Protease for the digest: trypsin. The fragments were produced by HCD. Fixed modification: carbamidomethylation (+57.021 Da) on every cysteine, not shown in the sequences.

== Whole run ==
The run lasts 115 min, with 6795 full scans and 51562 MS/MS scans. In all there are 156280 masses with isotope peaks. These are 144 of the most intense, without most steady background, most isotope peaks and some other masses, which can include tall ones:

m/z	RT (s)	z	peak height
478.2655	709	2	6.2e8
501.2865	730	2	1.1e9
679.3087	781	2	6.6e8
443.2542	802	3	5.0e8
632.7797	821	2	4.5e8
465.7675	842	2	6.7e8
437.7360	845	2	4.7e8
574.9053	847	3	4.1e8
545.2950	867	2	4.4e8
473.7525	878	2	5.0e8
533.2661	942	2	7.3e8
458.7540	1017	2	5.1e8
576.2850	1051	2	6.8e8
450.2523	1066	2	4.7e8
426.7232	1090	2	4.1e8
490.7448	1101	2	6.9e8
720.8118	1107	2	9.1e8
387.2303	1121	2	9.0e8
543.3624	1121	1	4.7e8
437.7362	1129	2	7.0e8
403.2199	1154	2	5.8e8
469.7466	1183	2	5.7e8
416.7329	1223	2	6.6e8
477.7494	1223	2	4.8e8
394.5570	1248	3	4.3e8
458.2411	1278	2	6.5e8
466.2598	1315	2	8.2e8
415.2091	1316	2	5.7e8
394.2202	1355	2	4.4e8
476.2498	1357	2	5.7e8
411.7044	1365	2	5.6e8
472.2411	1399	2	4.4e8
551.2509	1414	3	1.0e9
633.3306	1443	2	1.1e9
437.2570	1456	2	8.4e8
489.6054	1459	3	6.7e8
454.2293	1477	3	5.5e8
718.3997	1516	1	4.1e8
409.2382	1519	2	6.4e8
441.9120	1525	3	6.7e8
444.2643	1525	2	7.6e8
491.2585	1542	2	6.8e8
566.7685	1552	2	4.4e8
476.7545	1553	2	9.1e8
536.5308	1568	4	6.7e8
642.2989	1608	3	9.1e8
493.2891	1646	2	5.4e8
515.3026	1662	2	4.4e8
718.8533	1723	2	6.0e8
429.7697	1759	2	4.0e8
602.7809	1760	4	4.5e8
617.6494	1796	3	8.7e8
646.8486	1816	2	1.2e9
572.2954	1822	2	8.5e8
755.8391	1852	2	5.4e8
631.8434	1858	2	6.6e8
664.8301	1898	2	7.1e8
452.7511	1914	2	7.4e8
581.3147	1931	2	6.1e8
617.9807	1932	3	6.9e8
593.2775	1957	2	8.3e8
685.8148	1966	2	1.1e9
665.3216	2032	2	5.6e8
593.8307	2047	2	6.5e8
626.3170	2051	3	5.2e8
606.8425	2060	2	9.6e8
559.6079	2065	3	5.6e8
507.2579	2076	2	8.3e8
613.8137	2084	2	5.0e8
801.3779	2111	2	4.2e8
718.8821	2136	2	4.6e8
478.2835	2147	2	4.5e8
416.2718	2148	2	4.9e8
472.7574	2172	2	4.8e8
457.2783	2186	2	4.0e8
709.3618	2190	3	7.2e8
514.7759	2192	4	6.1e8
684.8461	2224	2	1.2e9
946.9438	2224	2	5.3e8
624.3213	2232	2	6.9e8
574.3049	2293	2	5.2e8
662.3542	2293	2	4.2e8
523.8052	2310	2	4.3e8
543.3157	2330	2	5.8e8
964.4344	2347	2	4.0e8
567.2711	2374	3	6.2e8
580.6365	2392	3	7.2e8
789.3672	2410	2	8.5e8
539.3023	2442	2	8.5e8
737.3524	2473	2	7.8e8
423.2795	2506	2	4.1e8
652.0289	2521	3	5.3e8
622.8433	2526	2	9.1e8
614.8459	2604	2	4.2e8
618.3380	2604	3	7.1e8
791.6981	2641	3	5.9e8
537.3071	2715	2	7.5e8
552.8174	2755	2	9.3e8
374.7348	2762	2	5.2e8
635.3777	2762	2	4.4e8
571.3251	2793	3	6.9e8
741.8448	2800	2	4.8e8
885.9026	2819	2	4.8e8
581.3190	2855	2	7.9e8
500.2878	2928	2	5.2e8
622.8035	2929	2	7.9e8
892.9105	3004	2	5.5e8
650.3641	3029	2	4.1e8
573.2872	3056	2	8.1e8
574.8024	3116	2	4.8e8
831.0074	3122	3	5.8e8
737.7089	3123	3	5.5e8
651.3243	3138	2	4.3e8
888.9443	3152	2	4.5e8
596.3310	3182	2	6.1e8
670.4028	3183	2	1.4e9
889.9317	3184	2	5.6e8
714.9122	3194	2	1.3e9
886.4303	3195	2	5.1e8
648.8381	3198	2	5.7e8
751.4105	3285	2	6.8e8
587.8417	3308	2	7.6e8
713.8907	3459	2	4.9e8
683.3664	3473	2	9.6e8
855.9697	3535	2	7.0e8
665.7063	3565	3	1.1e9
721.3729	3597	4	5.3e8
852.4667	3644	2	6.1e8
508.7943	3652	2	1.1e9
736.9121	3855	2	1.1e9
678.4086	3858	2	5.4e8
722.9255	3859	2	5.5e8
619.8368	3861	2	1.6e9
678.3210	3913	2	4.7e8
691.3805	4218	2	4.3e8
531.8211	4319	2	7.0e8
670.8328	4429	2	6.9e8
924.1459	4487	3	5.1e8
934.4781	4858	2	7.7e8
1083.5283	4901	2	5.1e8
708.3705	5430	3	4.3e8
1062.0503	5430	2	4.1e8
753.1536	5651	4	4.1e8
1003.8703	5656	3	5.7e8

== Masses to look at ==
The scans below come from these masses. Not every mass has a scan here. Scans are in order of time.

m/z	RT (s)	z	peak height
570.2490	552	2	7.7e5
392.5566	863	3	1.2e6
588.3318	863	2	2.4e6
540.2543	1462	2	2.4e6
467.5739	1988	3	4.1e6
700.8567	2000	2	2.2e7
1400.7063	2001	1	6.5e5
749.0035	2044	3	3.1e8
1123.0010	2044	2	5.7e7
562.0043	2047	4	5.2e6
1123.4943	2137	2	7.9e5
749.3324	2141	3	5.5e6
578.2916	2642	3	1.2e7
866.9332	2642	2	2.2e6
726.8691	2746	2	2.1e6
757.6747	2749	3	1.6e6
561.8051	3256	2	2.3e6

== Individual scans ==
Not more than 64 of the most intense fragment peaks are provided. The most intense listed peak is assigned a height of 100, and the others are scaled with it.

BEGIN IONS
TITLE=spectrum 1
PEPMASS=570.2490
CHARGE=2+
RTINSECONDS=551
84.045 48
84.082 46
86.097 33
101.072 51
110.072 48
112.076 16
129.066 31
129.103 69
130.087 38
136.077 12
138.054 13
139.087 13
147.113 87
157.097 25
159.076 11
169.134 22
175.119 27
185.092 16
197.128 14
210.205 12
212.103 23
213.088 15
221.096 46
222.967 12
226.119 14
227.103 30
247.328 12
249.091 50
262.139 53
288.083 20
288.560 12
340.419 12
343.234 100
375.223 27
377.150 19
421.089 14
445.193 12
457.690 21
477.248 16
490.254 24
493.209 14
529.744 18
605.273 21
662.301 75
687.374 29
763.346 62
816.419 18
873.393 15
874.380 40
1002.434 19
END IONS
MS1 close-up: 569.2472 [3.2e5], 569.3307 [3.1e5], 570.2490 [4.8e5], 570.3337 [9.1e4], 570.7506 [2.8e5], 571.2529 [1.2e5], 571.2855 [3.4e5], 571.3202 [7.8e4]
Peak assignments:
- y1+, 147.113
- y2+, 262.139
- y3+, 375.223
- y4+, 490.254
- y5+, 605.273
- y6+, 662.301
- y7+, 763.346
- b2+, 249.091
- b3+, 377.150
- y1-H2O+, 129.103
- y1-NH3+, 130.087
- y8-H2O+, 873.393
- y8-NH3+, 874.380
- b2-CH4SO+, 185.092
- a2+, 221.096
- int. GDD, 288.083
- imm(Q-NH3), 84.045
- imm(K-NH3), 84.082
- imm(L/I), 86.097
- imm(Q), 101.072
Likeliest peptide: M(+15.99)TQTGDDLDK - 0.99

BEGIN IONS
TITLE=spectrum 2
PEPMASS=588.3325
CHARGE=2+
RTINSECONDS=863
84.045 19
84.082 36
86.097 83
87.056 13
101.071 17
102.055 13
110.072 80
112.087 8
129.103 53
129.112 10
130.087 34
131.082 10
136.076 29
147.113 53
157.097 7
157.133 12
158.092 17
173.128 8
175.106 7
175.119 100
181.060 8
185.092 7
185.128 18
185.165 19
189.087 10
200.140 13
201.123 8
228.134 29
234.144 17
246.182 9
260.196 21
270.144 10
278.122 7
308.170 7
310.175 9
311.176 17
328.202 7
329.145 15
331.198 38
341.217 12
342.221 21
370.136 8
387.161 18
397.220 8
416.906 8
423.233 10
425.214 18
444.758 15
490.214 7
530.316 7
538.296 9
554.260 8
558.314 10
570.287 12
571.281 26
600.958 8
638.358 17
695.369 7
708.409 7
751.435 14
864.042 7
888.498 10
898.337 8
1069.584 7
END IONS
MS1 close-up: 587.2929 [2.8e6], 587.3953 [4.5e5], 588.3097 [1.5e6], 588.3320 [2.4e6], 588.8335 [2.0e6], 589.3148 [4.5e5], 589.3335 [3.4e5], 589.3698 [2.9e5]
Peak assignments:
- y1+, 147.113
- y2+, 234.144
- y3+, 331.198
- y6+, 638.358
- y7+, 751.435
- y8+, 888.498
- y8++, 444.758
- b2+, 189.087
- b4+, 425.214
- b5+, 538.296
- b7+, 708.409
- b8++, 423.233
- y1-H2O+, 129.103
- y1-NH3+, 130.087
- y6-NH3++, 311.176
- b3-H2O+, 270.144
- a4+, 397.220
- int. HIG, 308.170
- imm(K-NH3), 84.082
- imm(L/I), 86.097
- imm(H), 110.072
Likeliest peptide: STVHIGIHPSK - 0.99

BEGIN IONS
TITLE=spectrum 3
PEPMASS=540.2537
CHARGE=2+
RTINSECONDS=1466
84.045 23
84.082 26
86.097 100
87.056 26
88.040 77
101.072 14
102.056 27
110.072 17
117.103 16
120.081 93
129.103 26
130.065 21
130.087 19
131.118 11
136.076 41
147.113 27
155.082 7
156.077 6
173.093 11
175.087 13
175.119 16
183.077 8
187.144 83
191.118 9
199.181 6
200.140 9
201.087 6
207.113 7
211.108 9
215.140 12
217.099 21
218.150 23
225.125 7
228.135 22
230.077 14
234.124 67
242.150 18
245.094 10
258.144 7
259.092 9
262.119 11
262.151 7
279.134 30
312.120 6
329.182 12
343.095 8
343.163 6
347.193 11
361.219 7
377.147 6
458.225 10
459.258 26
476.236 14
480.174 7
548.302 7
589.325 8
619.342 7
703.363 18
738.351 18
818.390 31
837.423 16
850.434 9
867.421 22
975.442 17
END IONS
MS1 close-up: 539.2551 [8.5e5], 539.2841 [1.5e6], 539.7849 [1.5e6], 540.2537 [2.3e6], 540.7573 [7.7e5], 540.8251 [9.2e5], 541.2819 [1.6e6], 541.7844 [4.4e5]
Peak assignments:
- y1+, 147.113
- y2+, 218.150
- y3+, 347.193
- y4+, 476.236
- y5+, 589.325
- y6+, 703.363
- y7+, 818.390
- b2+, 262.119
- b3+, 377.147
- y1-H2O+, 129.103
- y1-NH3+, 130.087
- y2-H2O+, 200.140
- y3-H2O+, 329.182
- y4-H2O+, 458.225
- b2-NH3+, 245.094
- a1+, 87.056
- a2+, 234.124
- int. DNI, 343.163
- imm(E-H2O), 84.045
- imm(K-NH3), 84.082
- imm(L/I), 86.097
- imm(D), 88.040
- imm(E), 102.056
- imm(F), 120.081
Likeliest peptide: NFDNIEEAK - 0.99

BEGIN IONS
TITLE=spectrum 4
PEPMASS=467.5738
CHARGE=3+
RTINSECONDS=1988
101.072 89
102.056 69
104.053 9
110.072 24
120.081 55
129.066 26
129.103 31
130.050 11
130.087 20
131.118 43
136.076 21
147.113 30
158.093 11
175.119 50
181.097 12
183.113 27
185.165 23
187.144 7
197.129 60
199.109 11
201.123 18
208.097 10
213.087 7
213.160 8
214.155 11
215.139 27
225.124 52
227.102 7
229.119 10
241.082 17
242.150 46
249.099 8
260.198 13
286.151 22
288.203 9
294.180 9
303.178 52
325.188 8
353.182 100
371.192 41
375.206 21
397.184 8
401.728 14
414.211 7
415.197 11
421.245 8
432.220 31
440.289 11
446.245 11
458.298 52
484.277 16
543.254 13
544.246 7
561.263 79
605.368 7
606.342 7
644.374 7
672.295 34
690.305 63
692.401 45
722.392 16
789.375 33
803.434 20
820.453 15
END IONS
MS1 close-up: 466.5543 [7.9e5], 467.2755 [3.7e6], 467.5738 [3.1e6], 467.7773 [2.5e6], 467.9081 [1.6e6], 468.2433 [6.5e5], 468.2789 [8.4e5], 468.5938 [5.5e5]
Peak assignments:
- y1+, 175.119
- y2+, 303.178
- y3+, 432.220
- y4+, 561.263
- y5+, 690.305
- y6+, 789.375
- b3+, 371.192
- b4+, 484.277
- y1-NH3+, 158.093
- y2-NH3+, 286.151
- y3-H2O+, 414.211
- y3-NH3+, 415.197
- y4-H2O+, 543.254
- y5-H2O+, 672.295
- b2-H2O+, 225.124
- b3-H2O+, 353.182
- a1+, 102.056
- a2+, 215.139
- int. VE-CO, 201.123
- int. VE, 229.119
- imm(Q), 101.072
Likeliest peptide: ELQLQVEEEQR - 0.99
Probable co-eluting peptide: IQSFPTIK, charge 2, m/z 467.28; its peaks: y1+ 147.113, b2+ 242.150, y2+ 260.198, y4+ 458.298, y5+ 605.368, y6+ 692.401, y7+ 820.453

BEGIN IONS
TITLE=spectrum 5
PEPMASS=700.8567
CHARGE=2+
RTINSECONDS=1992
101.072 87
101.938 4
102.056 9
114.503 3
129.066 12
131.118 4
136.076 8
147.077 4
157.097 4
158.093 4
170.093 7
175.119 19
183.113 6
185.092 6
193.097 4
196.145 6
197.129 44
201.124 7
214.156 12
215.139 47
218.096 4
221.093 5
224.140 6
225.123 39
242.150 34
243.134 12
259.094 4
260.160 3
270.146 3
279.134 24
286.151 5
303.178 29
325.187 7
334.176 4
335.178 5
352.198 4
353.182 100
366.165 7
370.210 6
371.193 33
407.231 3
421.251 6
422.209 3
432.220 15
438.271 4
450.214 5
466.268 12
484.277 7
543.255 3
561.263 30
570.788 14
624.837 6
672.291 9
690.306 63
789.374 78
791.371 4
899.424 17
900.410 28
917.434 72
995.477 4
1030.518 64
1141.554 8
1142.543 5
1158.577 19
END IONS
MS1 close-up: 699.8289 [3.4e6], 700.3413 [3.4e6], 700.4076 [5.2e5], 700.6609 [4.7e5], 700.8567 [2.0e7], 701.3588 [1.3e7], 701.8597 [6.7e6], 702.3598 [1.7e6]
The same neutral mass as scan 4, in a different charge state and at about the same time. Shared peaks include scan 4's b3+, b4+, y1+, y2+, y3+, y4+, y5+ and y6+.
Peak assignments:
- y1+, 175.119
- y2+, 303.178
- y3+, 432.220
- y4+, 561.263
- y5+, 690.306
- y6+, 789.374
- y7+, 917.434
- y8+, 1030.518
- y9+, 1158.577
- b2+, 243.134
- b3+, 371.193
- b4+, 484.277
- y1-NH3+, 158.093
- y2-NH3+, 286.151
- y4-H2O+, 543.255
- y5-H2O+, 672.291
- y7-H2O+, 899.424
- y7-NH3+, 900.410
- y7-H2O++, 450.214
- y9-NH3+, 1141.554
- y9-H2O++, 570.788
- b2-H2O+, 225.123
- b3-H2O+, 353.182
- b4-H2O+, 466.268
- a1+, 102.056
- a2+, 215.139
- int. LQ-CO, 214.156
- int. LQ, 242.150
- int. EE, 259.094
- int. QLQ, 370.210
- imm(Q), 101.072
Likeliest peptide: ELQLQVEEEQR - 0.99

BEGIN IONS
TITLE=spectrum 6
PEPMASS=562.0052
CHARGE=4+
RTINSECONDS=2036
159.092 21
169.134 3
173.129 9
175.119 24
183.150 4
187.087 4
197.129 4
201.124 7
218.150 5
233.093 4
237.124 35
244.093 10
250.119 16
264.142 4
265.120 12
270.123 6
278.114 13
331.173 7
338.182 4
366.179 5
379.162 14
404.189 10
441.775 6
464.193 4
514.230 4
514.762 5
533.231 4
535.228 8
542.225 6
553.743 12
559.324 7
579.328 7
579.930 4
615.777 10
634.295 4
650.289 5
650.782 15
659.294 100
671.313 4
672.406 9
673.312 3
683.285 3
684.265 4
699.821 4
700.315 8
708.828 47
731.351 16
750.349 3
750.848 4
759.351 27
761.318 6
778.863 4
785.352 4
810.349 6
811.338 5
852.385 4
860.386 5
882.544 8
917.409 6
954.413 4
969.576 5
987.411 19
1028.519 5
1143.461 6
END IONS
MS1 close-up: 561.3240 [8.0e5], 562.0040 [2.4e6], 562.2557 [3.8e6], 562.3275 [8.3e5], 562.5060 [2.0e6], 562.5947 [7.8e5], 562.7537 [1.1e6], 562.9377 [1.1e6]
Peak assignments:
- y1+, 175.119
- y3+, 404.189
- y4+, 533.231
- y6+, 761.318
- y8+, 987.411
- y10++, 615.777
- y11++, 659.294
- y12++, 708.828
- y13++, 759.351
- y14++, 852.385
- b2+, 265.120
- b3+, 379.162
- b4+, 542.225
- y11-H2O++, 650.289
- y11-NH3++, 650.782
- y12-H2O++, 699.821
- y12-NH3++, 700.315
- y13-H2O++, 750.349
- b6-H2O+, 811.338
- a2+, 237.124
- a4+, 514.230
- int. TV-CO, 173.129
- int. TV, 201.124
- int. EN, 244.093
- int. YN-CO, 250.119
- int. YN, 278.114
- int. SSR, 331.173
- int. NYW, 464.193
- imm(W), 159.092
- y13-H2O++ isotope, 750.848
Likeliest peptide: TYNYWTVSSRPENNENDR - 0.99
Probable co-eluting peptide: GPSPILSTVPR, charge 2, m/z 562.33; its peaks: y5+ 559.324, y6+ 672.406, y8+ 882.544, y9+ 969.576

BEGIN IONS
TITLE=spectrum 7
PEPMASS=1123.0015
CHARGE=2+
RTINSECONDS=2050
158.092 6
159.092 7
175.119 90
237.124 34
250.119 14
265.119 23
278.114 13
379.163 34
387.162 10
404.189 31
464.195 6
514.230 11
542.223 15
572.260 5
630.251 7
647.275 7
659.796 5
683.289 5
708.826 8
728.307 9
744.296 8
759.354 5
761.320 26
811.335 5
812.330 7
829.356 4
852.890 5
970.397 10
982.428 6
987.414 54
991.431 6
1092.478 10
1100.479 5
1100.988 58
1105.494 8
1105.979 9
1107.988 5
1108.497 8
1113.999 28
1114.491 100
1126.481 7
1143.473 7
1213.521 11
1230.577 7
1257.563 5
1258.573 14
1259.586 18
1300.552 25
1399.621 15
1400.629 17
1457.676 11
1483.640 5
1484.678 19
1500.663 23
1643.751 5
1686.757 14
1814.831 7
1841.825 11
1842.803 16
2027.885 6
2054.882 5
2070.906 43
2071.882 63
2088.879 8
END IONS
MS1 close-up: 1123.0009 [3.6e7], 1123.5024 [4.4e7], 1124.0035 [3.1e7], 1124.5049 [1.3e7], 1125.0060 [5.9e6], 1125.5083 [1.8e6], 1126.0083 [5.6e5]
Same neutral mass as scan 6, at another charge and at about the same time. Recurring here: that scan's b3+, b4+, y1+, y3+, y6+, y8+, y12++ and y13++.
Peak assignments:
- y1+, 175.119
- y3+, 404.189
- y5+, 647.275
- y6+, 761.320
- y8+, 987.414
- y9++, 572.260
- y12++, 708.826
- y13++, 759.354
- b2+, 265.119
- b3+, 379.163
- b4+, 542.223
- b5+, 728.307
- b6+, 829.356
- b10+, 1258.573
- b12+, 1484.678
- b15+, 1841.825
- b17+, 2070.906
- y1-NH3+, 158.092
- y3-NH3+, 387.162
- y5-NH3+, 630.251
- y6-NH3+, 744.296
- y8-NH3+, 970.397
- y9-NH3+, 1126.481
- y10-NH3+, 1213.521
- y11-NH3+, 1300.552
- y12-NH3+, 1399.621
- y13-NH3+, 1500.663
- y14-NH3+, 1686.757
- y16-NH3++, 982.428
- b6-H2O+, 811.335
- b6-NH3+, 812.330
- a2+, 237.124
- a4+, 514.230
- p-H2O++, 1113.999
- p-NH3++, 1114.491
- int. YN-CO, 250.119
- int. YN, 278.114
- int. NYW, 464.195
- imm(W), 159.092
- b10+ isotope, 1259.586
- y12-NH3+ isotope, 1400.629
Likeliest peptide: TYNYWTVSSRPENNENDR - 0.99

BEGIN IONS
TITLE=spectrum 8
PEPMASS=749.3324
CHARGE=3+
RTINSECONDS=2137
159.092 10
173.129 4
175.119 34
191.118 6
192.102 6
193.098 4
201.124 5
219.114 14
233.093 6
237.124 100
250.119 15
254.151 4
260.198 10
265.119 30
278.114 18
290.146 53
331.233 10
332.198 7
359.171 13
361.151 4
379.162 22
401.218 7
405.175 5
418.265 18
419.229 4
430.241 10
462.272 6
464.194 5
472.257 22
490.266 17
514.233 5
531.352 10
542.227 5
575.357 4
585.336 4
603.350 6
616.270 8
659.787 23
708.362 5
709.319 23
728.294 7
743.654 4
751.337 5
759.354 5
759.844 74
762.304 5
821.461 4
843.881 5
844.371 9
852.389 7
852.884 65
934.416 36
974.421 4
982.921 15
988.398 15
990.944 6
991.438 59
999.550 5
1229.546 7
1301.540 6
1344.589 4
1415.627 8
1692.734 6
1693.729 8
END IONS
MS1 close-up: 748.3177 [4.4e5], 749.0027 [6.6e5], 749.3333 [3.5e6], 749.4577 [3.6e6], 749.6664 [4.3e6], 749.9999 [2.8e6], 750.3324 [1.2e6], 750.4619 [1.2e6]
Relative to scan 6, this peptide measures about 0.98 Da heavier. Recurring here: that scan's b2+, b3+, b4+ and y1+. Shifted by that mass, divided by the ion's charge: scan 6's y3+ to 405.175, y6+ to 762.304, y8+ to 988.398, y10++ to 616.270, y11++ to 659.787.
Peak assignments:
- y1+, 175.119
- y2+, 290.146
- y3+, 405.175
- y6+, 762.304
- y8+, 988.398
- y10++, 616.270
- y11++, 659.787
- y12++, 709.319
- y13++, 759.844
- y14++, 852.884
- y15++, 934.416
- y16++, 991.438
- b2+, 265.119
- b3+, 379.162
- b4+, 542.227
- y11-NH3+, 1301.540
- y13-NH3++, 751.337
- y14-H2O++, 843.881
- y14-NH3++, 844.371
- y16-NH3++, 982.921
- b3-H2O+, 361.151
- a2+, 237.124
- a4+, 514.233
- p-NH3+++, 743.654
- int. TV-CO, 173.129
- int. TV, 201.124
- int. YN-CO, 250.119
- int. YN, 278.114
- int. VSSR, 430.241
- int. NYW, 464.194
- imm(W), 159.092
Likeliest peptide: TYNYWTVSSRPENNEN(+0.98)DR - 0.98

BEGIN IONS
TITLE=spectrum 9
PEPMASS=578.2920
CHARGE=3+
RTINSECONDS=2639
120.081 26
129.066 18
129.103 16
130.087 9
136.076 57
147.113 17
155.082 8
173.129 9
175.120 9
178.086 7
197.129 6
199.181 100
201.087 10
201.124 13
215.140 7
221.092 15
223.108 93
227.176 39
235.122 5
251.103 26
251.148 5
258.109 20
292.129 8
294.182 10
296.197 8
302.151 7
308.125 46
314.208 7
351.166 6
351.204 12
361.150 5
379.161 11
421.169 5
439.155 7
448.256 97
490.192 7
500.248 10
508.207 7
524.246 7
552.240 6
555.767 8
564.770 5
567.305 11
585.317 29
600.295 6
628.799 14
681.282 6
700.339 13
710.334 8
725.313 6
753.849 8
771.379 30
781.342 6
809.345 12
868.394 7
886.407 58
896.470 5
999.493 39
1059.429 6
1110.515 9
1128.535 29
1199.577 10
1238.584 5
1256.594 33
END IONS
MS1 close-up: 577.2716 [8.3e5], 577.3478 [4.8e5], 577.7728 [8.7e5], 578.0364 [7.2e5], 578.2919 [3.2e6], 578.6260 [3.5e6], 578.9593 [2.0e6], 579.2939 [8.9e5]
Peak assignments:
- y1+, 147.113
- y2+, 294.182
- y3+, 351.204
- y4+, 448.256
- y5+, 585.317
- y6+, 700.339
- y7+, 771.379
- y8+, 886.407
- y9+, 999.493
- y9++, 500.248
- y10+, 1128.535
- y10++, 564.770
- y11+, 1199.577
- y11++, 600.295
- y12+, 1256.594
- y12++, 628.799
- y13++, 710.334
- y14++, 753.849
- b2+, 227.176
- b3+, 314.208
- y1-H2O+, 129.103
- y1-NH3+, 130.087
- y8-H2O+, 868.394
- y10-H2O+, 1110.515
- y10-H2O++, 555.767
- y12-H2O+, 1238.584
- b3-H2O+, 296.197
- a2+, 199.181
- int. GA, 129.066
- int. PG, 155.082
- int. LS-CO, 173.129
- int. AE, 201.087
- int. LS, 201.124
- int. YG, 221.092
- int. SY-CO, 223.108
- int. HP, 235.122
- int. SY, 251.103
- int. GAE, 258.109
- int. YGA, 292.129
- int. PGF, 302.151
- int. SYG, 308.125
- int. SYGA, 379.161
- int. DADH, 439.155
- imm(F), 120.081
- imm(Y), 136.076
Likeliest peptide: ILSYGAELDADHPGFK - 0.99

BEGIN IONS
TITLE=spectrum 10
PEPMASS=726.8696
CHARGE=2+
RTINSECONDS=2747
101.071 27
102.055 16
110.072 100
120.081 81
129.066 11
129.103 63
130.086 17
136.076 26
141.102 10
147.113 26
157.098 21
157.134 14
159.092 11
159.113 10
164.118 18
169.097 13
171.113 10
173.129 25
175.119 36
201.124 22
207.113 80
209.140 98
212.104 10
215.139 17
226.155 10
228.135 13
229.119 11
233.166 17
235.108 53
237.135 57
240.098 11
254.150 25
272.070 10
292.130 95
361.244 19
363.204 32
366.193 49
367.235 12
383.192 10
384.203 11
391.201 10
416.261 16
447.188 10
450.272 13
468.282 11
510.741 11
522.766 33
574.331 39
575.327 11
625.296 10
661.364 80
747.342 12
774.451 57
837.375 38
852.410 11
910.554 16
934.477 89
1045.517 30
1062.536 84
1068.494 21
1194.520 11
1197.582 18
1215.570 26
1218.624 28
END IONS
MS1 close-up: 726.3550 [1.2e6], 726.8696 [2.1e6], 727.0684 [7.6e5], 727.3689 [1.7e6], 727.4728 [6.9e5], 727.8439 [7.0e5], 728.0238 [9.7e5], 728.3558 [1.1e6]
Peak assignments:
- y1+, 175.119
- y4+, 416.261
- y6+, 574.331
- y7+, 661.364
- y8+, 774.451
- y9+, 934.477
- y10+, 1062.536
- y12+, 1218.624
- b2+, 235.108
- b3+, 292.130
- b4+, 391.201
- y10-NH3+, 1045.517
- y10-H2O++, 522.766
- a2+, 207.113
- a4+, 363.204
- int. GA, 129.066
- int. GV-CO, 129.103
- int. GV, 157.098
- int. LS-CO, 173.129
- int. LS, 201.124
- int. VQ, 228.135
- imm(Q), 101.071
- imm(F), 120.081
Likeliest peptide: SFGVQCLSGTGALR - 0.99

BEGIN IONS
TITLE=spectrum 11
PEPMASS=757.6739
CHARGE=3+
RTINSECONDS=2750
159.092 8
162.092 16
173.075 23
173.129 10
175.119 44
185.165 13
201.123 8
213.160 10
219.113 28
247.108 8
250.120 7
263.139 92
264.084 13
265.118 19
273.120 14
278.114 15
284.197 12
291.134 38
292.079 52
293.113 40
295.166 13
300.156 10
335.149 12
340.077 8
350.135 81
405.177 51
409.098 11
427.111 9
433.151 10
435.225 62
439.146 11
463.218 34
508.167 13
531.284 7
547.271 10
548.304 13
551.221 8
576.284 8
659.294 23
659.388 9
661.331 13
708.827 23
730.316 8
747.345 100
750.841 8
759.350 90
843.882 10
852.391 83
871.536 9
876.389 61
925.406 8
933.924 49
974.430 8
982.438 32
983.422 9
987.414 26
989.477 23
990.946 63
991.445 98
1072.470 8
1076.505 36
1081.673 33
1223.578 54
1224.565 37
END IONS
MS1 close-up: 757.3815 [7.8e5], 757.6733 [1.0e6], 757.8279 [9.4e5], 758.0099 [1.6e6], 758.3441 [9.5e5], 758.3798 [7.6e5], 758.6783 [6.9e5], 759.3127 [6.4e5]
Against scan 6, this peptide measures about 26.01 Da heavier. The peaks in common include that scan's y1+, y8+, y11++, y12++, y13++ and y14++. Shifted by that mass: scan 6's b2+ to 291.134, b3+ to 405.177.
Peak assignments:
- y1+, 175.119
- y8+, 987.414
- y11++, 659.294
- y12++, 708.827
- y13++, 759.350
- y14++, 852.391
- y15++, 933.924
- y16++, 990.946
- y17++, 1072.470
- b2+, 291.134
- b3+, 405.177
- b16++, 991.445
- y13-NH3++, 750.841
- y14-NH3++, 843.882
- b12-NH3++, 747.345
- b15-H2O++, 925.406
- b16-H2O++, 982.438
- a2+, 263.139
- int. TV-CO, 173.129
- int. TV, 201.123
- int. YN-CO, 250.120
- int. YN, 278.114
- imm(W), 159.092
Likeliest peptide: (+26.02)-TYNYWTVSSRPENNENDR - 0.75

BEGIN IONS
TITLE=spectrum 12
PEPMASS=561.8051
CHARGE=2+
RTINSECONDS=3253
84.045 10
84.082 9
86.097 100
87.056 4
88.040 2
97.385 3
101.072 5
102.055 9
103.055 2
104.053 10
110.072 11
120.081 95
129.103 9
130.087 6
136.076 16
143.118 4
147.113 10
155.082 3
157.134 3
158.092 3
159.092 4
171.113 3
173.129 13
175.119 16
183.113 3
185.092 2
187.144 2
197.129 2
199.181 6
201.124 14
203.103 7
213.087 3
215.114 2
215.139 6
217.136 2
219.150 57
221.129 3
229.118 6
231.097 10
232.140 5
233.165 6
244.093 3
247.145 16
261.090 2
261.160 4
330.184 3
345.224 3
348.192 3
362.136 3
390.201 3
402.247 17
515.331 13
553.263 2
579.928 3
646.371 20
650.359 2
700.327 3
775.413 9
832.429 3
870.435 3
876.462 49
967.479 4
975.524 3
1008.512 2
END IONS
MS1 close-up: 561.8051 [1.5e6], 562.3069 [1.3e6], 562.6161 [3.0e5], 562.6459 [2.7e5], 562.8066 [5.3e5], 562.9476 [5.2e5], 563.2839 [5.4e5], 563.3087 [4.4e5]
Peak assignments:
- y1+, 175.119
- y2+, 232.140
- y3+, 345.224
- y4+, 402.247
- y5+, 515.331
- y6+, 646.371
- y7+, 775.413
- y8+, 876.462
- y9+, 975.524
- b2+, 247.145
- b3+, 348.192
- y1-NH3+, 158.092
- y2-NH3+, 215.114
- b3-H2O+, 330.184
- a2+, 219.150
- int. LG-CO, 143.118
- int. LG, 171.113
- int. VT-CO, 173.129
- int. VT-H2O, 183.113
- int. VT, 201.124
- int. TE-CO, 203.103
- int. TE-H2O, 213.087
- int. TE, 231.097
- int. EM, 261.090
- int. TEM, 362.136
- imm(E-H2O), 84.045
- imm(L/I), 86.097
- imm(E), 102.055
- imm(M), 104.053
- imm(F), 120.081
Likeliest peptide: FVTEMLGIGR - 0.99

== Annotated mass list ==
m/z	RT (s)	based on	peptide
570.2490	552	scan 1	M(+15.99)TQTGDDLDK
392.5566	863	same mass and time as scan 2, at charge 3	STVHIGIHPSK
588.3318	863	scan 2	STVHIGIHPSK
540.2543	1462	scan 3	NFDNIEEAK
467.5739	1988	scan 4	ELQLQVEEEQR
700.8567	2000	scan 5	ELQLQVEEEQR
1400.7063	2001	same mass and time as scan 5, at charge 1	ELQLQVEEEQR
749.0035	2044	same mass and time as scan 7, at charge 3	TYNYWTVSSRPENNENDR
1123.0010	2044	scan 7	TYNYWTVSSRPENNENDR
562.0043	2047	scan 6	TYNYWTVSSRPENNENDR
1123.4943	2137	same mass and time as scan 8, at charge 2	TYNYWTVSSRPENNEN(+0.98)DR
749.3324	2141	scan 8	TYNYWTVSSRPENNEN(+0.98)DR
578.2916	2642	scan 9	ILSYGAELDADHPGFK
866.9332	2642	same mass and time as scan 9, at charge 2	ILSYGAELDADHPGFK
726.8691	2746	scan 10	SFGVQCLSGTGALR
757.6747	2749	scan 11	(+26.02)-TYNYWTVSSRPENNENDR (uncertain)
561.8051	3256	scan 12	FVTEMLGIGR